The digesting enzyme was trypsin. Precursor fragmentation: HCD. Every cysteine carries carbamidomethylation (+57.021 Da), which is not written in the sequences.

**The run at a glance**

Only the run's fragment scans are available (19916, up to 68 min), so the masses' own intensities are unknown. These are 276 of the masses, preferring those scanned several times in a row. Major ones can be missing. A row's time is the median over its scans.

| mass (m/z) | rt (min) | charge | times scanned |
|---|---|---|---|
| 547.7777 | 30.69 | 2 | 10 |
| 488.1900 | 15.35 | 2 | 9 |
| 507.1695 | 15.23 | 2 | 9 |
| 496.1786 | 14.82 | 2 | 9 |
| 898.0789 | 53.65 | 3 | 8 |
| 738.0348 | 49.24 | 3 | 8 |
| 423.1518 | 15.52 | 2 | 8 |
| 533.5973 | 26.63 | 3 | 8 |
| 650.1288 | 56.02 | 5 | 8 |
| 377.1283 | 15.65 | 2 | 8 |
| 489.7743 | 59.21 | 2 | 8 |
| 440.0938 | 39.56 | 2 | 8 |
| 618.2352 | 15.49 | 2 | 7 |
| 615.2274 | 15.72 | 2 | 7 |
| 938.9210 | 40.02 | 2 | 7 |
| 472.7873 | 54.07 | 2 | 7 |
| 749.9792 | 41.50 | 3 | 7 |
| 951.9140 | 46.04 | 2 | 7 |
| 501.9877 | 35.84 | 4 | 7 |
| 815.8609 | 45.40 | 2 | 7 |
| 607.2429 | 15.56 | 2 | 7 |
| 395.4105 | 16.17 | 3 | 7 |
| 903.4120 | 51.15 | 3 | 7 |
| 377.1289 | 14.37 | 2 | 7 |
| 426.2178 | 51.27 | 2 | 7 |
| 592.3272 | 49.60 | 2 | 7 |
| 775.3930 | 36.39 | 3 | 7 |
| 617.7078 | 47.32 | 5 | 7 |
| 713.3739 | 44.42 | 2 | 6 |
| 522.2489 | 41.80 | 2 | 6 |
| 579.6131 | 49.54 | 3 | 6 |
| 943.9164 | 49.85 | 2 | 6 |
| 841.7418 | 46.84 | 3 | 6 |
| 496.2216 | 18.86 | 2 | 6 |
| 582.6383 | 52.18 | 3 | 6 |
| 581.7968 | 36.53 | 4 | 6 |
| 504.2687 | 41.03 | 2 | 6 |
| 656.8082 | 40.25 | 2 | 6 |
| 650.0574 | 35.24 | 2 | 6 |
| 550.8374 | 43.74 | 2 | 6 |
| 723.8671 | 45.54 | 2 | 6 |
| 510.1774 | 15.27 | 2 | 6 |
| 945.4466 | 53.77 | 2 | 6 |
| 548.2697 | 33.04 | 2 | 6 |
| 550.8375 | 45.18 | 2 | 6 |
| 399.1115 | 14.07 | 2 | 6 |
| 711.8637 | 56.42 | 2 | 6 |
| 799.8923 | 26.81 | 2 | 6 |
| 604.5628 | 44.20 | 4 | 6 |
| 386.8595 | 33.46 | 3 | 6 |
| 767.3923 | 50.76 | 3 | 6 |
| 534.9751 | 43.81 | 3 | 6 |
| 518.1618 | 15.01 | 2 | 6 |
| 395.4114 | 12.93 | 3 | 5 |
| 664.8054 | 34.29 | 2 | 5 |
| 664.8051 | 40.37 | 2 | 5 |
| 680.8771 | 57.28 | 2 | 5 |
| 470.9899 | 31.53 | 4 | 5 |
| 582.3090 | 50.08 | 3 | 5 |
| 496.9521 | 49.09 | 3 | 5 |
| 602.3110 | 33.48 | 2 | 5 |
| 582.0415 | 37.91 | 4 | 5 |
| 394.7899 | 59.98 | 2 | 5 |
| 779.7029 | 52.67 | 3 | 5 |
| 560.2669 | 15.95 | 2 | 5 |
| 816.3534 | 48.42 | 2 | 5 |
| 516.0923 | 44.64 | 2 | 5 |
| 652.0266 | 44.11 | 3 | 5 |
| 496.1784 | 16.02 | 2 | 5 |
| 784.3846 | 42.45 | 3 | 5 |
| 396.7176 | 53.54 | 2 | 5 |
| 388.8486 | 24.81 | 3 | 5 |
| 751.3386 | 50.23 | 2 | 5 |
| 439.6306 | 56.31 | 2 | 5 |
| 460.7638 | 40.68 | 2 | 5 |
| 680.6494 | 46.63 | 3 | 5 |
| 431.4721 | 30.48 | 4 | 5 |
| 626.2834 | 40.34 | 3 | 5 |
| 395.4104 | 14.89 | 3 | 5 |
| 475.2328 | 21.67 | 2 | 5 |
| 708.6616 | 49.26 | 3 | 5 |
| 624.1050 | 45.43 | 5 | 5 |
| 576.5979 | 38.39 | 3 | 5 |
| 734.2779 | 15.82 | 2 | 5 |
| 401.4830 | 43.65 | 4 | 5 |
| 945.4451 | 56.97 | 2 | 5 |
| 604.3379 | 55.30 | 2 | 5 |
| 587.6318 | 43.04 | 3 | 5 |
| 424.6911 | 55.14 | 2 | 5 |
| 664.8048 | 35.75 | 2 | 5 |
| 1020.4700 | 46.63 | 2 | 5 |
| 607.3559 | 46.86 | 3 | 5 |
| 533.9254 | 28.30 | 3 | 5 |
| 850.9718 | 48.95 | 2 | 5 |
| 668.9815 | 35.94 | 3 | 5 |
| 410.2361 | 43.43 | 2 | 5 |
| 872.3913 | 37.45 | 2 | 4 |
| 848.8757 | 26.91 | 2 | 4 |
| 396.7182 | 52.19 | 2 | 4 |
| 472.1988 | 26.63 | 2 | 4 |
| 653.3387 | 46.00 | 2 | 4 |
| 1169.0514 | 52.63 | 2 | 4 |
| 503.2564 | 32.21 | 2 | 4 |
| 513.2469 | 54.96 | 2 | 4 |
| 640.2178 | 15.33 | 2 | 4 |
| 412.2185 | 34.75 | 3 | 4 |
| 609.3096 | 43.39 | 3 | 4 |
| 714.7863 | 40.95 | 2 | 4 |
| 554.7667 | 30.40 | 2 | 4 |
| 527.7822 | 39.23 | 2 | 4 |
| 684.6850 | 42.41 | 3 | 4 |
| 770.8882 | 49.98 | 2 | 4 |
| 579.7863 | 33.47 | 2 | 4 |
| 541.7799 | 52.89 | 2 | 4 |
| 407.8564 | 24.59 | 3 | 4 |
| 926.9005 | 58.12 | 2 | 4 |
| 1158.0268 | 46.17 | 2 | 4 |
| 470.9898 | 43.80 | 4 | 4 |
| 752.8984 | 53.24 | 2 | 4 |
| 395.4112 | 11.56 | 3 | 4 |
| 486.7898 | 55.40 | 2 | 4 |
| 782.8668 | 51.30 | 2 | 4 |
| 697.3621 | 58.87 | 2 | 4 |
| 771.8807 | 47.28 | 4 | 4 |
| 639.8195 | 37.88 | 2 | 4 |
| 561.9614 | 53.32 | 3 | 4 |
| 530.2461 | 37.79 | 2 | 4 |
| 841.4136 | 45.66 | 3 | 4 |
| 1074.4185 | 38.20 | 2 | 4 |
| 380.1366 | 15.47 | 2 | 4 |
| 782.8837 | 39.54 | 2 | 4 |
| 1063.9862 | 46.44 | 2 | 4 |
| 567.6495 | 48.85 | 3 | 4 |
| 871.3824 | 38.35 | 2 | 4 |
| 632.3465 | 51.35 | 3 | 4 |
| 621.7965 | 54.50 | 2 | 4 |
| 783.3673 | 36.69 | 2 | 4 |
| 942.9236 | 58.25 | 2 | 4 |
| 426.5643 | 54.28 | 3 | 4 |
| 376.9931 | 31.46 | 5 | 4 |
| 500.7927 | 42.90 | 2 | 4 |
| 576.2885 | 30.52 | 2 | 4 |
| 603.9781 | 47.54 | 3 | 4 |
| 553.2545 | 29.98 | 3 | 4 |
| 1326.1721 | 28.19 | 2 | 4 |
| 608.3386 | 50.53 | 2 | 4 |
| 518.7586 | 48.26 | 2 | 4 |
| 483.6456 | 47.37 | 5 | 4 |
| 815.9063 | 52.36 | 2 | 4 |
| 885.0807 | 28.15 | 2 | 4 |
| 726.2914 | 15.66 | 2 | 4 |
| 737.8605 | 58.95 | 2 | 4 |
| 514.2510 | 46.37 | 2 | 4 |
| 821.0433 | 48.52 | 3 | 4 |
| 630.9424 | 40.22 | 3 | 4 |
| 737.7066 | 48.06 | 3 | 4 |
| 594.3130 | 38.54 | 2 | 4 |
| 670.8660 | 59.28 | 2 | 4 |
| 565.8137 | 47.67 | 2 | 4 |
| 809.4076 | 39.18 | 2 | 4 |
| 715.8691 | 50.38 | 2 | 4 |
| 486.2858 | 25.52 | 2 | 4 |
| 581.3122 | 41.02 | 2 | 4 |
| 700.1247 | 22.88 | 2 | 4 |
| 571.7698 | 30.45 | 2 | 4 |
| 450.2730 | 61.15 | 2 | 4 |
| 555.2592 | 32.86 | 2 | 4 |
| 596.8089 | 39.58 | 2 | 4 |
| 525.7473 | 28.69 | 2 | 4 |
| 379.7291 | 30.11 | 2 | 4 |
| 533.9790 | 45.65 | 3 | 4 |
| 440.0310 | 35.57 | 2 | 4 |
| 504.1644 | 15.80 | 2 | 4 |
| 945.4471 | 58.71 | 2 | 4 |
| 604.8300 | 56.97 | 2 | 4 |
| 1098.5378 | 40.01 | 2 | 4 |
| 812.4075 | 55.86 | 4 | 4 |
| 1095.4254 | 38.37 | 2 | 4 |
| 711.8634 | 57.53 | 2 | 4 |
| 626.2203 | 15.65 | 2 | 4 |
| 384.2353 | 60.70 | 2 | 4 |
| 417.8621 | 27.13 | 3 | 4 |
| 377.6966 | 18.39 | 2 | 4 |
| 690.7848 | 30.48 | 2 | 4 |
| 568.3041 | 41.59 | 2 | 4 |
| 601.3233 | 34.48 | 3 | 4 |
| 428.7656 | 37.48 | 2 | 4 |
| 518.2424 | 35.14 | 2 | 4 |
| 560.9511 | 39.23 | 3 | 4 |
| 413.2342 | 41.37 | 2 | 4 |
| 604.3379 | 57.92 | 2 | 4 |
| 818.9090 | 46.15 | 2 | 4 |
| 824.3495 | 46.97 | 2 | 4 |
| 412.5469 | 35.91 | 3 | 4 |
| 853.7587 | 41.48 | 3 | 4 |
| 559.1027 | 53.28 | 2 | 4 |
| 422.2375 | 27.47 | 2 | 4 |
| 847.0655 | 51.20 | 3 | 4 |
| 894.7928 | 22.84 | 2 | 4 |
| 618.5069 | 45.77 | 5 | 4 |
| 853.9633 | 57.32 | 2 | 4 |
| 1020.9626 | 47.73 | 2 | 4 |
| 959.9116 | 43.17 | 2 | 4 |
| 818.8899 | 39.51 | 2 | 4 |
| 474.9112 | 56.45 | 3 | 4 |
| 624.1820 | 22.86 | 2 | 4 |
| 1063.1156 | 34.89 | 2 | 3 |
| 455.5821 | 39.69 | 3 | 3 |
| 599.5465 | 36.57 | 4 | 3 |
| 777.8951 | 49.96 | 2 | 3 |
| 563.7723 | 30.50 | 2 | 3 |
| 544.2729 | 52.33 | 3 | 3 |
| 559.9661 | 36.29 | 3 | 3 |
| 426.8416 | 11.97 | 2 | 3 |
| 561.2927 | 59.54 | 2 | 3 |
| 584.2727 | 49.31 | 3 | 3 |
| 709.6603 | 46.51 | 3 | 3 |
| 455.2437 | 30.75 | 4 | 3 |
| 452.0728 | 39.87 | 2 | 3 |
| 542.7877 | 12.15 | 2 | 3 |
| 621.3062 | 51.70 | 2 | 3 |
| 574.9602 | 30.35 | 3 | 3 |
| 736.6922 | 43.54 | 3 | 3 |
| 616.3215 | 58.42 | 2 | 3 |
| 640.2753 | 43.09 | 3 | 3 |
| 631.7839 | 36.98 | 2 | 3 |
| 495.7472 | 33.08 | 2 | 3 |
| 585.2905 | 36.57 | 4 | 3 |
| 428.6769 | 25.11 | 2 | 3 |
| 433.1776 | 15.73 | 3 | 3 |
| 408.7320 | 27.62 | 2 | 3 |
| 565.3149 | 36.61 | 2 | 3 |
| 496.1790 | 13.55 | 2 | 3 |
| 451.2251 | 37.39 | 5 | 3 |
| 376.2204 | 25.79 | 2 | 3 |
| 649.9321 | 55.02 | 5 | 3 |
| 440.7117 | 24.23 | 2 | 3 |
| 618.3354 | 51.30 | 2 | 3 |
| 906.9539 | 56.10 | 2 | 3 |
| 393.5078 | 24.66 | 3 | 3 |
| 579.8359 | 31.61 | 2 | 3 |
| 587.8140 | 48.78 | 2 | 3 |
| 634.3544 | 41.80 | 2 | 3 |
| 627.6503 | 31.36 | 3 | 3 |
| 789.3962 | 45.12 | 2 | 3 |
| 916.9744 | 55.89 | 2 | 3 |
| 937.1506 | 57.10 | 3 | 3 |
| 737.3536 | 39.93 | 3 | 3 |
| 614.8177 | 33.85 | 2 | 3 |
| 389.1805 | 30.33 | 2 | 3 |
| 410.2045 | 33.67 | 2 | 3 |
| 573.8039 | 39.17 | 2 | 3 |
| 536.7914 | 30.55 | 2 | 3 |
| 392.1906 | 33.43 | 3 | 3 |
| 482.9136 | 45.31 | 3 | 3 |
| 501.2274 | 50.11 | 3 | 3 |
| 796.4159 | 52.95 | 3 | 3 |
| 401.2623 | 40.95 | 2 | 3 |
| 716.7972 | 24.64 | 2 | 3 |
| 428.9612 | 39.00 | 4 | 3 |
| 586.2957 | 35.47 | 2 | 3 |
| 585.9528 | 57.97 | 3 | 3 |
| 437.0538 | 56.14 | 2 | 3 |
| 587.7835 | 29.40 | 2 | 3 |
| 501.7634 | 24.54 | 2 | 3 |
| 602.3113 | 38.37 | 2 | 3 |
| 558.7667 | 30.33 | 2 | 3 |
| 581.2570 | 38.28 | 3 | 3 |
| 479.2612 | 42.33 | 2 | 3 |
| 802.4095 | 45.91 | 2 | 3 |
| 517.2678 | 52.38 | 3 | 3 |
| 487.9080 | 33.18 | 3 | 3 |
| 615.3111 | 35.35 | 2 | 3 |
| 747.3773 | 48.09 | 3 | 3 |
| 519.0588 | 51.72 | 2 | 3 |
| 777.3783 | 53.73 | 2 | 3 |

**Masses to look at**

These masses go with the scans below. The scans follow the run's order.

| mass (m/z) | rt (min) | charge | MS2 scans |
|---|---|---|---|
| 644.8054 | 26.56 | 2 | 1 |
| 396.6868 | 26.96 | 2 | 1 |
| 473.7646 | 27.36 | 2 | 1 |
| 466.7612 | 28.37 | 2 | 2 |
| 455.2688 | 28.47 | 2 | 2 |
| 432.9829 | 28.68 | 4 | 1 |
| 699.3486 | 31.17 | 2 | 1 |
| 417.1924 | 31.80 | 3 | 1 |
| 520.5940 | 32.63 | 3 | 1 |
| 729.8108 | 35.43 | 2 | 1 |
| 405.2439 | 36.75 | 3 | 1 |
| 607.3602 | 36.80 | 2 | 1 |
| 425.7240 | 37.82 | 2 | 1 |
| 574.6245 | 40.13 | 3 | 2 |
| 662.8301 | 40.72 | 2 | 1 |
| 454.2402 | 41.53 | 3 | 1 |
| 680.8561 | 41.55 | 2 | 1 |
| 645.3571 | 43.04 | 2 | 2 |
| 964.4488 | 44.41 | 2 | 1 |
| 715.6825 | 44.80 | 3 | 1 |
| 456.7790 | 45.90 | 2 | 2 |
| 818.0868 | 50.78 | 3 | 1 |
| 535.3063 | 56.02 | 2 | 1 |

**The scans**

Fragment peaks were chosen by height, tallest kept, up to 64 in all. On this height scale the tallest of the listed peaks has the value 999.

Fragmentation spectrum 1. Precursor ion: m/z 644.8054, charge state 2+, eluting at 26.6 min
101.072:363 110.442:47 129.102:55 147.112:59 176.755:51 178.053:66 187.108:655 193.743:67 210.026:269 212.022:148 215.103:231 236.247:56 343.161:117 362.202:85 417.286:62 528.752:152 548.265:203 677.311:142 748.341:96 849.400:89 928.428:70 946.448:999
Top hit: DVQPTAEGESQK
Confidence in the match: 99%
Also possible: none in contention
Assignments:
y9: 946.448
a2: 187.108
imm. Q: 101.072
b2: 215.103
y5: 548.265
y10-H2O++: 528.752
y6: 677.311
b3: 343.161
y7: 748.341
y8: 849.400
y3: 362.202
y9-H2O: 928.428
y1: 147.112
y1-H2O: 129.102

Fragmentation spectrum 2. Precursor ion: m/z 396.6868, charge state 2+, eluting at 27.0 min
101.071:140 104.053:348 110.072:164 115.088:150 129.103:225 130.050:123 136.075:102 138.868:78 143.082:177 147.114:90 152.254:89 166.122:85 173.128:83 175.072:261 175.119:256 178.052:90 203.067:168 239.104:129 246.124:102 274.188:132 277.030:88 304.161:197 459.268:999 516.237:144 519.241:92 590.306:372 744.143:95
Top hit: DSMGQVR
Confidence in the match: 90%
Also possible: none in contention
Assignments:
y4: 459.268
y5: 590.306
imm. M: 104.053
a2: 175.072
y1: 175.119
b2: 203.067
imm. Q: 101.071
y2: 274.188

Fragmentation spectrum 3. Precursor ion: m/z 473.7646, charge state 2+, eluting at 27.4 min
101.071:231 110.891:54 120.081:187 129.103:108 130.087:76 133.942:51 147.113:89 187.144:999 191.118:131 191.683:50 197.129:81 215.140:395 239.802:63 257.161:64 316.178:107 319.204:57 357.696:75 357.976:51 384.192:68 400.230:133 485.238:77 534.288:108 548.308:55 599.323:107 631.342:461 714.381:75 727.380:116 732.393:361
Top hit: TLTPSQATK
Confidence in the match: 98%
Also possible: none in contention
Assignments:
a2: 187.144
y6: 631.342
b2: 215.140
y7: 732.393
imm. Q: 101.071
y1-H2O: 129.103
y5: 534.288
y6++: 316.178
y1: 147.113
b2-H2O: 197.129
int(PSQAT): 485.238
y1-NH3: 130.087
y7-H2O: 714.381
y7-H2O++: 357.696
int(PSQA): 384.192

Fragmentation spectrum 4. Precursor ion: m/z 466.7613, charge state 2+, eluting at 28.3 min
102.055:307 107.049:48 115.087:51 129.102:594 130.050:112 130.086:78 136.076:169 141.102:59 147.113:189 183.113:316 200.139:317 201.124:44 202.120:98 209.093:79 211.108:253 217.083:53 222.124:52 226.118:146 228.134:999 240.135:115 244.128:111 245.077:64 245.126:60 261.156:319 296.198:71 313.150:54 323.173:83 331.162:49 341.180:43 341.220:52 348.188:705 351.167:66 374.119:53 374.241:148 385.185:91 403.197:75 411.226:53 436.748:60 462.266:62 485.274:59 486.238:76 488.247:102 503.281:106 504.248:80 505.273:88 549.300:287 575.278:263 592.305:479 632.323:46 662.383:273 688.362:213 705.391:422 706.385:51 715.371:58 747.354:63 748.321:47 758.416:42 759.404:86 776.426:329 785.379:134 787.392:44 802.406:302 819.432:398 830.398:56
Top hit: INISR[+0.9840]SNK
Confidence in the match: 90%
Also possible: none in contention
Assignments:
b2: 228.134
y3: 348.188
y1-H2O: 129.102
y5: 592.305
y6: 705.391
y7: 819.432
y2: 261.156
a2: 200.139
int(IS-H2O): 183.113
y7-NH3: 802.406
y5-NH3: 575.278
b2-NH3: 211.108
y6-NH3: 688.362
y1: 147.113
y2-NH3: 244.128
y4-NH3: 488.247
y4: 505.273
y1-NH3: 130.086
int(SR[+0.9840]): 245.126
b4-NH3: 411.226
b3: 341.220
y3-NH3: 331.162
int(IS): 201.124

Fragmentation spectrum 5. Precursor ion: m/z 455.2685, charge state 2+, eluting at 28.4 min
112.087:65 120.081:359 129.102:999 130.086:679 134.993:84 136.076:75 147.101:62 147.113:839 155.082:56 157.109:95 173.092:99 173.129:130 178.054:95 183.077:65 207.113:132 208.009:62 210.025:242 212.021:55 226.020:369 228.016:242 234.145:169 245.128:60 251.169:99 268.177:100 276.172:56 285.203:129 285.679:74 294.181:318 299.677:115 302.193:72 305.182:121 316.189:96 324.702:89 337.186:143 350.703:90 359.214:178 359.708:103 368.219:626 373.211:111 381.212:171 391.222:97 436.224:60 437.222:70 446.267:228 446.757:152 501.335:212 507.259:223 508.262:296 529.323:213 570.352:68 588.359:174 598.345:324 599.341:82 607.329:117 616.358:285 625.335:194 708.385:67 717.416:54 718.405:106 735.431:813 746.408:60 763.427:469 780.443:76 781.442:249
Top hit: RKPFSFK
Confidence in the match: 80%
Also possible: none in contention
Assignments:
y1-H2O: 129.102
y1: 147.113
a6: 735.431
y1-NH3: 130.086
b6: 763.427
imm. F: 120.081
b5-H2O: 598.345
y2: 294.181
b5: 616.358
precursor-H2O++: 446.267
b4: 529.323
y5: 625.335
a5: 588.359
y3: 381.212
precursor-NH3++: 446.757
b2: 285.203
y5-H2O: 607.329
b5-H2O++: 299.677
b6-H2O++: 373.211
b2-NH3: 268.177
imm. R-NH3: 112.087
int(PF): 245.128
y2-H2O: 276.172

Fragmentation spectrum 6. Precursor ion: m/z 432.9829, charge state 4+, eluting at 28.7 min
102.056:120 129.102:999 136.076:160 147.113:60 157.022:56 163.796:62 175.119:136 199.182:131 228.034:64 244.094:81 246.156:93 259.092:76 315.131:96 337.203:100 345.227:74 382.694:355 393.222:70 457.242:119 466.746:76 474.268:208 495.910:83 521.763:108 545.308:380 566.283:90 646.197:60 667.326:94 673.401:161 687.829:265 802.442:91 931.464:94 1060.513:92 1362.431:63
Top hit: ILKNEAEEEKAEVAR
Confidence in the match: 99%
Also possible: none in contention
Assignments:
y5: 545.308
y12++: 687.829
y4: 474.268
y6: 673.401
y1: 175.119
a2: 199.182
imm. E: 102.056
y4-NH3: 457.242
y9-H2O++: 521.763
y6++: 337.203
int(NEA): 315.131
y2: 246.156
y9: 1060.513
y7: 802.442
y10++: 566.283
int(NE): 244.094
int(EE): 259.092
y3: 345.227

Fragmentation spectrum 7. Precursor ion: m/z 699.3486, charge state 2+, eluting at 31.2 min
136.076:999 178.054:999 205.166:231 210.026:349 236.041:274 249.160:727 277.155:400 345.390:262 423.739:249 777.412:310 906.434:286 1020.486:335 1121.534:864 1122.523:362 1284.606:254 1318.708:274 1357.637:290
Top hit: IYTNENNTSTLK
Confidence in the match: 90%
Also possible: none in contention
Assignments:
imm. Y: 136.076
y10: 1121.534
a2: 249.160
b2: 277.155
y9: 1020.486
y7: 777.412
y11: 1284.606

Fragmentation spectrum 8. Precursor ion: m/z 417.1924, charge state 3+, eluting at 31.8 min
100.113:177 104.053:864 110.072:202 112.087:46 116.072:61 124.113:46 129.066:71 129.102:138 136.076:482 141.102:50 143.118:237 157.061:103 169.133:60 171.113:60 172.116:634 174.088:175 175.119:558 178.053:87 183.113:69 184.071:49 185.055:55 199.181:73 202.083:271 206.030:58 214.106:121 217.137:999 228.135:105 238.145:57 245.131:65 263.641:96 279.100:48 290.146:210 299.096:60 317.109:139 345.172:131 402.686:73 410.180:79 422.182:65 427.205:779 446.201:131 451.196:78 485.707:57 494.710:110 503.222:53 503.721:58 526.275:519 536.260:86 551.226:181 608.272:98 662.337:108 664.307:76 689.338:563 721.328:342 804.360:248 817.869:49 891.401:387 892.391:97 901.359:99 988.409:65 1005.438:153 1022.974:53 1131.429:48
Top hit: MLNSDYVHDR
Confidence in the match: 99%
Also possible: none in contention
Assignments:
a2: 217.137
imm. M: 104.053
y3: 427.205
y5: 689.338
y1: 175.119
y4: 526.275
imm. Y: 136.076
y7: 891.401
int(NS): 202.083
y6: 804.360
y2: 290.146
imm. H: 110.072
int(NS-CO): 174.088
y8: 1005.438
int(NSD): 317.109
y5++: 345.172
y3++: 214.106
y8-NH3++: 494.710
int(LN): 228.135
y4++: 263.641
y3-NH3: 410.180
y6++: 402.686
y8-NH3: 988.409
b2: 245.131
int(NSD-H2O): 299.096
y8++ 13C: 503.721
y8++: 503.222
int(NS-H2O): 184.071
int(DY): 279.100
imm. R-NH3: 112.087

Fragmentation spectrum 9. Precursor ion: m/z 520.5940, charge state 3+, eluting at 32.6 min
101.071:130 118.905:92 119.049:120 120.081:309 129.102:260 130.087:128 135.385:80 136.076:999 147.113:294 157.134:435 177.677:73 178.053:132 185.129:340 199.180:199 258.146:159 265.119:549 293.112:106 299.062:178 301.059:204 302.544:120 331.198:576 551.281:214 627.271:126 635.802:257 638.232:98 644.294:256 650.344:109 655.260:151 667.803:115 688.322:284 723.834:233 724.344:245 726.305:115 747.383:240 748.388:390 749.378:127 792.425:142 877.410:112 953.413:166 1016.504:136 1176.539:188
Top hit: IAAQCSHAAVGAFEK
Confidence in the match: 99%
Also possible: none in contention
Assignments:
a2: 157.134
b2: 185.129
imm. F: 120.081
y1: 147.113
y13++: 688.322
y1-H2O: 129.102
y12-NH3++: 644.294
y14++: 723.834
y5: 551.281
y11: 1176.539
y2-H2O: 258.146
y8: 792.425
y10: 1016.504
imm. Q: 101.071
y1-NH3: 130.087
y6: 650.344

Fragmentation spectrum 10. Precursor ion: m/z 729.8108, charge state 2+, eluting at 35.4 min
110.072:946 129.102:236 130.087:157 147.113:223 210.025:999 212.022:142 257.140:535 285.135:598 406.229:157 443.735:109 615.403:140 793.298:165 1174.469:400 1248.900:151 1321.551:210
Top hit: HFNCAFM[+15.9949]ETSAK
Confidence in the match: 55%
Also possible: HFNCSFMETSAK (confidence 30%)
Assignments for the first candidate:
imm. H: 110.072
b2: 285.135
a2: 257.140
y1-H2O: 129.102
y1: 147.113
y11: 1321.551
y1-NH3: 130.087
y4: 406.229

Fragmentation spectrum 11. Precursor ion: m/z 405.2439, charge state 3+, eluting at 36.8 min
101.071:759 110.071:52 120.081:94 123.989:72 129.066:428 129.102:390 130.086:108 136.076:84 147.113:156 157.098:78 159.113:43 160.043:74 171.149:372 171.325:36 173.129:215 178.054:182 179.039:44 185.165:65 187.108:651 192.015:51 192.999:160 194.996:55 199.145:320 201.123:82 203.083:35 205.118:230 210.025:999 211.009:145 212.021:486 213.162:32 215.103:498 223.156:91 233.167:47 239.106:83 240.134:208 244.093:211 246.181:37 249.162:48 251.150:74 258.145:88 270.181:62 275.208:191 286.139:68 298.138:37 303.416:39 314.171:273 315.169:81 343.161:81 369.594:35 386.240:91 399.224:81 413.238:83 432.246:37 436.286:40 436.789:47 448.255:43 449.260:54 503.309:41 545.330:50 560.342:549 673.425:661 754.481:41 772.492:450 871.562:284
Top hit: GADVVVLGVEKK
Confidence in the match: 99%
Also possible: none in contention
Assignments:
a2: 101.071
y6: 673.425
y5: 560.342
y7: 772.492
b2: 129.066
y1-H2O: 129.102
y8: 871.562
int(DVV): 314.171
b3: 244.093
y2: 275.208
y1: 147.113
y1-NH3: 130.086
y3-H2O: 386.240
int(DVVV): 413.238
int(LGVE): 399.224
b4: 343.161
a4: 315.169
int(ADV): 286.139
int(VLG): 270.181
y7-H2O: 754.481
y8++: 436.286

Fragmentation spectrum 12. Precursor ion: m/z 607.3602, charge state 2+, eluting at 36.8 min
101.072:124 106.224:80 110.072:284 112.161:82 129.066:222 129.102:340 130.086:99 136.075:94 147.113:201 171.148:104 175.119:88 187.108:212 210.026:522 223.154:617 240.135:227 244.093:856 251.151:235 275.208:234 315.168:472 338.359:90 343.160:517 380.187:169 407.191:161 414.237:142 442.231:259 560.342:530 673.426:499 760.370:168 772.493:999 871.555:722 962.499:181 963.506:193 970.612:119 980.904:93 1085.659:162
The same neutral mass as scan 11, at another charge and at about the same time. Shared peaks include scan 11's b3, b4, y1, y2, y5, y6, y7 and y8.
Top hit: GADVVVLGVEKK
Confidence in the match: 99%
Also possible: none in contention
Assignments:
y7: 772.493
b3: 244.093
y8: 871.555
y5: 560.342
b4: 343.160
y6: 673.426
a4: 315.168
y1-H2O: 129.102
b5: 442.231
y2: 275.208
b2: 129.066
y1: 147.113
y10: 1085.659
a5: 414.237
a2: 101.072
y1-NH3: 130.086

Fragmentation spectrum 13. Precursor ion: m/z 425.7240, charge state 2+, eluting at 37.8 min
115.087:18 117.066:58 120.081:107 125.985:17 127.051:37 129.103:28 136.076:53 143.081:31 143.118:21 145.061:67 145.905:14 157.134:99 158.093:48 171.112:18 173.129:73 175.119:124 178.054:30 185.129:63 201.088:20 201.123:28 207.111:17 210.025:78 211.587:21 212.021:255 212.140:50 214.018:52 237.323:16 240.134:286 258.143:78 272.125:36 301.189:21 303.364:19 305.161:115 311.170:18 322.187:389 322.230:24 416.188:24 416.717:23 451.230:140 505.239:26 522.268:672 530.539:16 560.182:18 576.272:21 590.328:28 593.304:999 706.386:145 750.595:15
Top hit: GSLAAEFR
Confidence in the match: 99%
Also possible: none in contention
Assignments:
y5: 593.304
y4: 522.268
y2: 322.187
b3-H2O: 240.134
y6: 706.386
y3: 451.230
y1: 175.119
y2-NH3: 305.161
imm. F: 120.081
int(LA-CO): 157.134
b3: 258.143
int(SL-CO): 173.129
b2: 145.061
int(LA): 185.129
a2: 117.066
y1-NH3: 158.093
b2-H2O: 127.051
int(AAE): 272.125
int(AA): 143.081
int(SL): 201.123
y4-NH3: 505.239
precursor-H2O++: 416.717
y5-NH3: 576.272
int(AE): 201.088
int(AA-CO): 115.087
b4-H2O: 311.170

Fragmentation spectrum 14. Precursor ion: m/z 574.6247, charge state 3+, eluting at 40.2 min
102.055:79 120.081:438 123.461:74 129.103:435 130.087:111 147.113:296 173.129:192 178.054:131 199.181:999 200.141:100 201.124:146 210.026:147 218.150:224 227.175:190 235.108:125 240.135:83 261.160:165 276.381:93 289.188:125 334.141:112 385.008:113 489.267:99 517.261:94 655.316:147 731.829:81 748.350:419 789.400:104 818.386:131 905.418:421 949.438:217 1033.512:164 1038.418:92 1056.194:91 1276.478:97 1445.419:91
Top hit: LIADFEKSEAEAEAAK
Confidence in the match: 99%
Also possible: none in contention
Assignments:
a2: 199.181
imm. F: 120.081
y1-H2O: 129.103
y9: 905.418
y14++: 748.350
y1: 147.113
y2: 218.150
b2: 227.175
b9: 1033.512
y12++: 655.316
y2-NH3: 201.124
y8: 818.386
y3: 289.188
int(ADF): 334.141
y1-NH3: 130.087
y2-H2O: 200.141
y5: 489.267
b9++: 517.261
imm. E: 102.055

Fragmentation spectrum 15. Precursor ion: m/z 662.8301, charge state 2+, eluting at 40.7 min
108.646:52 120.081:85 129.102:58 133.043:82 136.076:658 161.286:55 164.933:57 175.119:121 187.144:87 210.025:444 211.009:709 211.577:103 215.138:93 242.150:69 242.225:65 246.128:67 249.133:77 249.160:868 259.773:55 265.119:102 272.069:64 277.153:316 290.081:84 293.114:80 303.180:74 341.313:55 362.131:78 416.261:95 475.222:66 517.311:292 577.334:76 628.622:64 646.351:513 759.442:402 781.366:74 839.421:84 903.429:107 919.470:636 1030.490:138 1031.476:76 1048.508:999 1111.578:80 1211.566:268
Top hit: IYECIETIQR
Confidence in the match: 99%
Also possible: none in contention
Assignments:
y8: 1048.508
a2: 249.160
imm. Y: 136.076
y7: 919.470
y5: 646.351
y6: 759.442
b2: 277.153
y4: 517.311
y9: 1211.566
y8-H2O: 1030.490
y1: 175.119
int(YE-CO): 265.119
y3: 416.261
int(TI): 215.138
int(TI-CO): 187.144
int(EC): 290.081
imm. C(cam): 133.043
int(YE): 293.114
y8-NH3: 1031.476
y2: 303.180
int(IQ): 242.150
int(EC-H2O): 272.069

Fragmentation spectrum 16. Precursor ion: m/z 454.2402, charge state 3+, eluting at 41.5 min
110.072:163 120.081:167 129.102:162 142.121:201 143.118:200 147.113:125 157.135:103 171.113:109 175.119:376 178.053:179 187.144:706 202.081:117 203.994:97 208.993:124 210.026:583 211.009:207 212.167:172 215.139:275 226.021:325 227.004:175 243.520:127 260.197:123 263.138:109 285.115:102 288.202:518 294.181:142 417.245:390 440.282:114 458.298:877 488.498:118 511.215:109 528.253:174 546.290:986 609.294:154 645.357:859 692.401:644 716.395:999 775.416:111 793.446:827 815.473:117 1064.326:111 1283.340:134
Top hit: NSTAATVAVEELR
Confidence in the match: 99%
Also possible: none in contention
Assignments:
y6: 716.395
y4: 546.290
y5: 645.357
y2: 288.202
y3: 417.245
y1: 175.119
y7: 815.473
b2: 202.081
b3-H2O: 285.115

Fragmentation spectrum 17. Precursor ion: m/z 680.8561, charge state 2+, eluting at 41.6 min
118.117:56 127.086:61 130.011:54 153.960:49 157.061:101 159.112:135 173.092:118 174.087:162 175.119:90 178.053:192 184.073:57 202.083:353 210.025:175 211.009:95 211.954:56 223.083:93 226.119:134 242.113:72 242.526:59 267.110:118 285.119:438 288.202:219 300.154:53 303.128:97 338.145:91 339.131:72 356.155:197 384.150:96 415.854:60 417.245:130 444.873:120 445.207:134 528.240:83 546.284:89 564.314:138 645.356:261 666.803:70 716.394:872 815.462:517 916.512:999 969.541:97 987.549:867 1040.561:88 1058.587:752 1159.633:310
Same neutral mass as scan 16, in a different charge state and at about the same time. Recurring here: that scan's b2, y1, y2, y3, y4, y5, y6 and y7.
Top hit: NSTAATVAVEELR
Confidence in the match: 99%
Also possible: none in contention
Assignments:
y8: 916.512
y6: 716.394
y9: 987.549
y10: 1058.587
y7: 815.462
b3-H2O: 285.119
b2: 202.083
y11: 1159.633
y5: 645.356
y2: 288.202
b4-H2O: 356.155
a2: 174.087
b5: 445.207
y3: 417.245
int(TA): 173.092
b3: 303.128
y9-H2O: 969.541
y1: 175.119
y4: 546.284
y10-H2O: 1040.561
b6-H2O: 528.240
b2-H2O: 184.073
int(AVE): 300.154

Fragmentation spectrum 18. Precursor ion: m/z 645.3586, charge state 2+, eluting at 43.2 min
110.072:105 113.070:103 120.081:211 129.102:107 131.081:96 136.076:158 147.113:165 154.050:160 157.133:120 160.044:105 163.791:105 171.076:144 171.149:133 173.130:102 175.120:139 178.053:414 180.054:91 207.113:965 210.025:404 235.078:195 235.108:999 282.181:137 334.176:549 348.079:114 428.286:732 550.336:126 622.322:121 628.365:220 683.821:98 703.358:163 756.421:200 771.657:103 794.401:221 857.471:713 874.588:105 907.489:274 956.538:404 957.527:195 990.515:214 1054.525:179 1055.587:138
Top hit: SFVVTQAEPALK
Confidence in the match: 99%
Also possible: none in contention
Assignments:
b2: 235.108
a2: 207.113
y4: 428.286
y8: 857.471
b3: 334.176
y9: 956.538
y6: 628.365
imm. F: 120.081
y7: 756.421
y1: 147.113
int(PAL): 282.181
y1-H2O: 129.102

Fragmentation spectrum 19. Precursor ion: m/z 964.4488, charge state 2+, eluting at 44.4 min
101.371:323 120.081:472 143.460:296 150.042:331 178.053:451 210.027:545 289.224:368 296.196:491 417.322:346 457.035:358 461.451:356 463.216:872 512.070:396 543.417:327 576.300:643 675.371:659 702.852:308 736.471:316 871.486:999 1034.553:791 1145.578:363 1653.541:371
Top hit: FSESENAEYPVVISDNK
Confidence in the match: 90%
Also possible: none in contention
Assignments:
y8: 871.486
y4: 463.216
y9: 1034.553
y6: 675.371
y5: 576.300
int(PVV): 296.196
imm. F: 120.081
y10-H2O: 1145.578

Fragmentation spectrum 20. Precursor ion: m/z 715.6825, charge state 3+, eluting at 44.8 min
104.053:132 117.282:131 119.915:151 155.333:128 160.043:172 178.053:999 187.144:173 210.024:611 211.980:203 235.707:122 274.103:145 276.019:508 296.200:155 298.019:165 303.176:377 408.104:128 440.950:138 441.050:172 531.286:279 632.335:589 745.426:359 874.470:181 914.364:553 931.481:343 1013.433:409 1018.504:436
Top hit: unidentified

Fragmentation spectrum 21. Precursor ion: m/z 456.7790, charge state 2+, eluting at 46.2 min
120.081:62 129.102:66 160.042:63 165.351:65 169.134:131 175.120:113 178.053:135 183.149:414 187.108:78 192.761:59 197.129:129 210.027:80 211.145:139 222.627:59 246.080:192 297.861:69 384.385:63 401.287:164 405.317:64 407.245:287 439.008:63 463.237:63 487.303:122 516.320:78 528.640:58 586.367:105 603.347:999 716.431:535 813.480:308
Top hit: VPISDILR
Confidence in the match: 99%
Also possible: none in contention
Assignments:
y5: 603.347
y6: 716.431
int(PI-CO): 183.149
y7: 813.480
y7++: 407.245
y3: 401.287
int(PI): 211.145
a2: 169.134
b2: 197.129
y1: 175.120
y4: 516.320

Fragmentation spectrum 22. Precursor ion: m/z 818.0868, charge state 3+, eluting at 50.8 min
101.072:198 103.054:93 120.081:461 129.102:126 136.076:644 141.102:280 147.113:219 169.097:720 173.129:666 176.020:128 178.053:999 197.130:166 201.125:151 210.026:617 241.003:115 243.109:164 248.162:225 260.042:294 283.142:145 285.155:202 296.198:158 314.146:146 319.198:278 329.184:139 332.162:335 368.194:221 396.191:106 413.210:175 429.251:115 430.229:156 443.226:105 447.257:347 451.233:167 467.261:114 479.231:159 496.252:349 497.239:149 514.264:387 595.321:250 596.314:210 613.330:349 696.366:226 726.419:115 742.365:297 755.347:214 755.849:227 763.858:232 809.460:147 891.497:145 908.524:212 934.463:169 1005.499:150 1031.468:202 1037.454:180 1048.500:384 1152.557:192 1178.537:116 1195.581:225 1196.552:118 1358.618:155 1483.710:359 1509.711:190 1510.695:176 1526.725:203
Top hit: TVQNAVITVPAYFNDSQR[+0.9840]QATK
Confidence in the match: 99%
Also possible: none in contention
Assignments:
int(PA): 169.097
a2: 173.129
imm. Y: 136.076
imm. F: 120.081
b5: 514.264
y9: 1048.500
b5-H2O: 496.252
b6: 613.330
y4: 447.257
int(PAY): 332.162
int(PA-CO): 141.102
y3: 319.198
b6-H2O: 595.321
y13++: 763.858
y13-NH3++ 13C: 755.849
y2: 248.162
y10: 1195.581
y1: 147.113
y13-NH3++: 755.347
b9-H2O: 908.524
b6-NH3: 596.314
y13: 1526.725
y9-NH3: 1031.468
int(NAV): 285.155
imm. Q: 101.072
y13-NH3: 1509.711
y8: 934.463
int(VP): 197.130
int(QN): 243.109
int(PAYF): 479.231
y4-NH3: 430.229
y11: 1358.618
b2: 201.125
y18++: 1005.499
b5-NH3: 497.239
b8-H2O: 809.460
int(QNA): 314.146
b3: 329.184
y1-H2O: 129.102
y10-NH3: 1178.537
b7: 726.419
y4-H2O: 429.251
b4: 443.226

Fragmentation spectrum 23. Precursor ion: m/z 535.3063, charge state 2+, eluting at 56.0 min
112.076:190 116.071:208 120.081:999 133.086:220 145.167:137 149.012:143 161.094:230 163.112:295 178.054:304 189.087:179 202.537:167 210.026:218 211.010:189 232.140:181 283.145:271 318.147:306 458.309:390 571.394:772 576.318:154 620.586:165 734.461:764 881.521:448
Top hit: STFYLLLGR
Confidence in the match: 99%
Also possible: none in contention
Assignments:
imm. F: 120.081
y5: 571.394
y6: 734.461
y7: 881.521
y4: 458.309
b3-H2O: 318.147
a2: 161.094
y2: 232.140
b2: 189.087

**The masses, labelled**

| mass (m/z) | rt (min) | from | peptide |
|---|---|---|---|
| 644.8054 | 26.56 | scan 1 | DVQPTAEGESQK |
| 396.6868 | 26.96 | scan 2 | DSMGQVR |
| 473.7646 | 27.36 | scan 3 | TLTPSQATK |
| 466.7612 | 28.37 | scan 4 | INISR[+0.9840]SNK |
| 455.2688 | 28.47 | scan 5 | RKPFSFK (uncertain) |
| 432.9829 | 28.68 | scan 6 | ILKNEAEEEKAEVAR |
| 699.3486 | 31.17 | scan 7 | IYTNENNTSTLK |
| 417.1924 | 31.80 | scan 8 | MLNSDYVHDR |
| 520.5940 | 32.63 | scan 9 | IAAQCSHAAVGAFEK |
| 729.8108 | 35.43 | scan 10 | HFNCAFM[+15.9949]ETSAK (uncertain) |
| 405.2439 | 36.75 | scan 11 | GADVVVLGVEKK |
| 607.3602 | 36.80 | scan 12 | GADVVVLGVEKK |
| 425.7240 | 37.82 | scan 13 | GSLAAEFR |
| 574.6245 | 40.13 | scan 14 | LIADFEKSEAEAEAAK |
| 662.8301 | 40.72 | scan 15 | IYECIETIQR |
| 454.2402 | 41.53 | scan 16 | NSTAATVAVEELR |
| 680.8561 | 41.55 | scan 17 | NSTAATVAVEELR |
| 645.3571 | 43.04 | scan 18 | SFVVTQAEPALK |
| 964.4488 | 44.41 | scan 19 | FSESENAEYPVVISDNK |
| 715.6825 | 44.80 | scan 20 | unassigned |
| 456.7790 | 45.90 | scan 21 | VPISDILR |
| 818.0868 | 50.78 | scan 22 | TVQNAVITVPAYFNDSQR[+0.9840]QATK |
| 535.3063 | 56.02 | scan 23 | STFYLLLGR |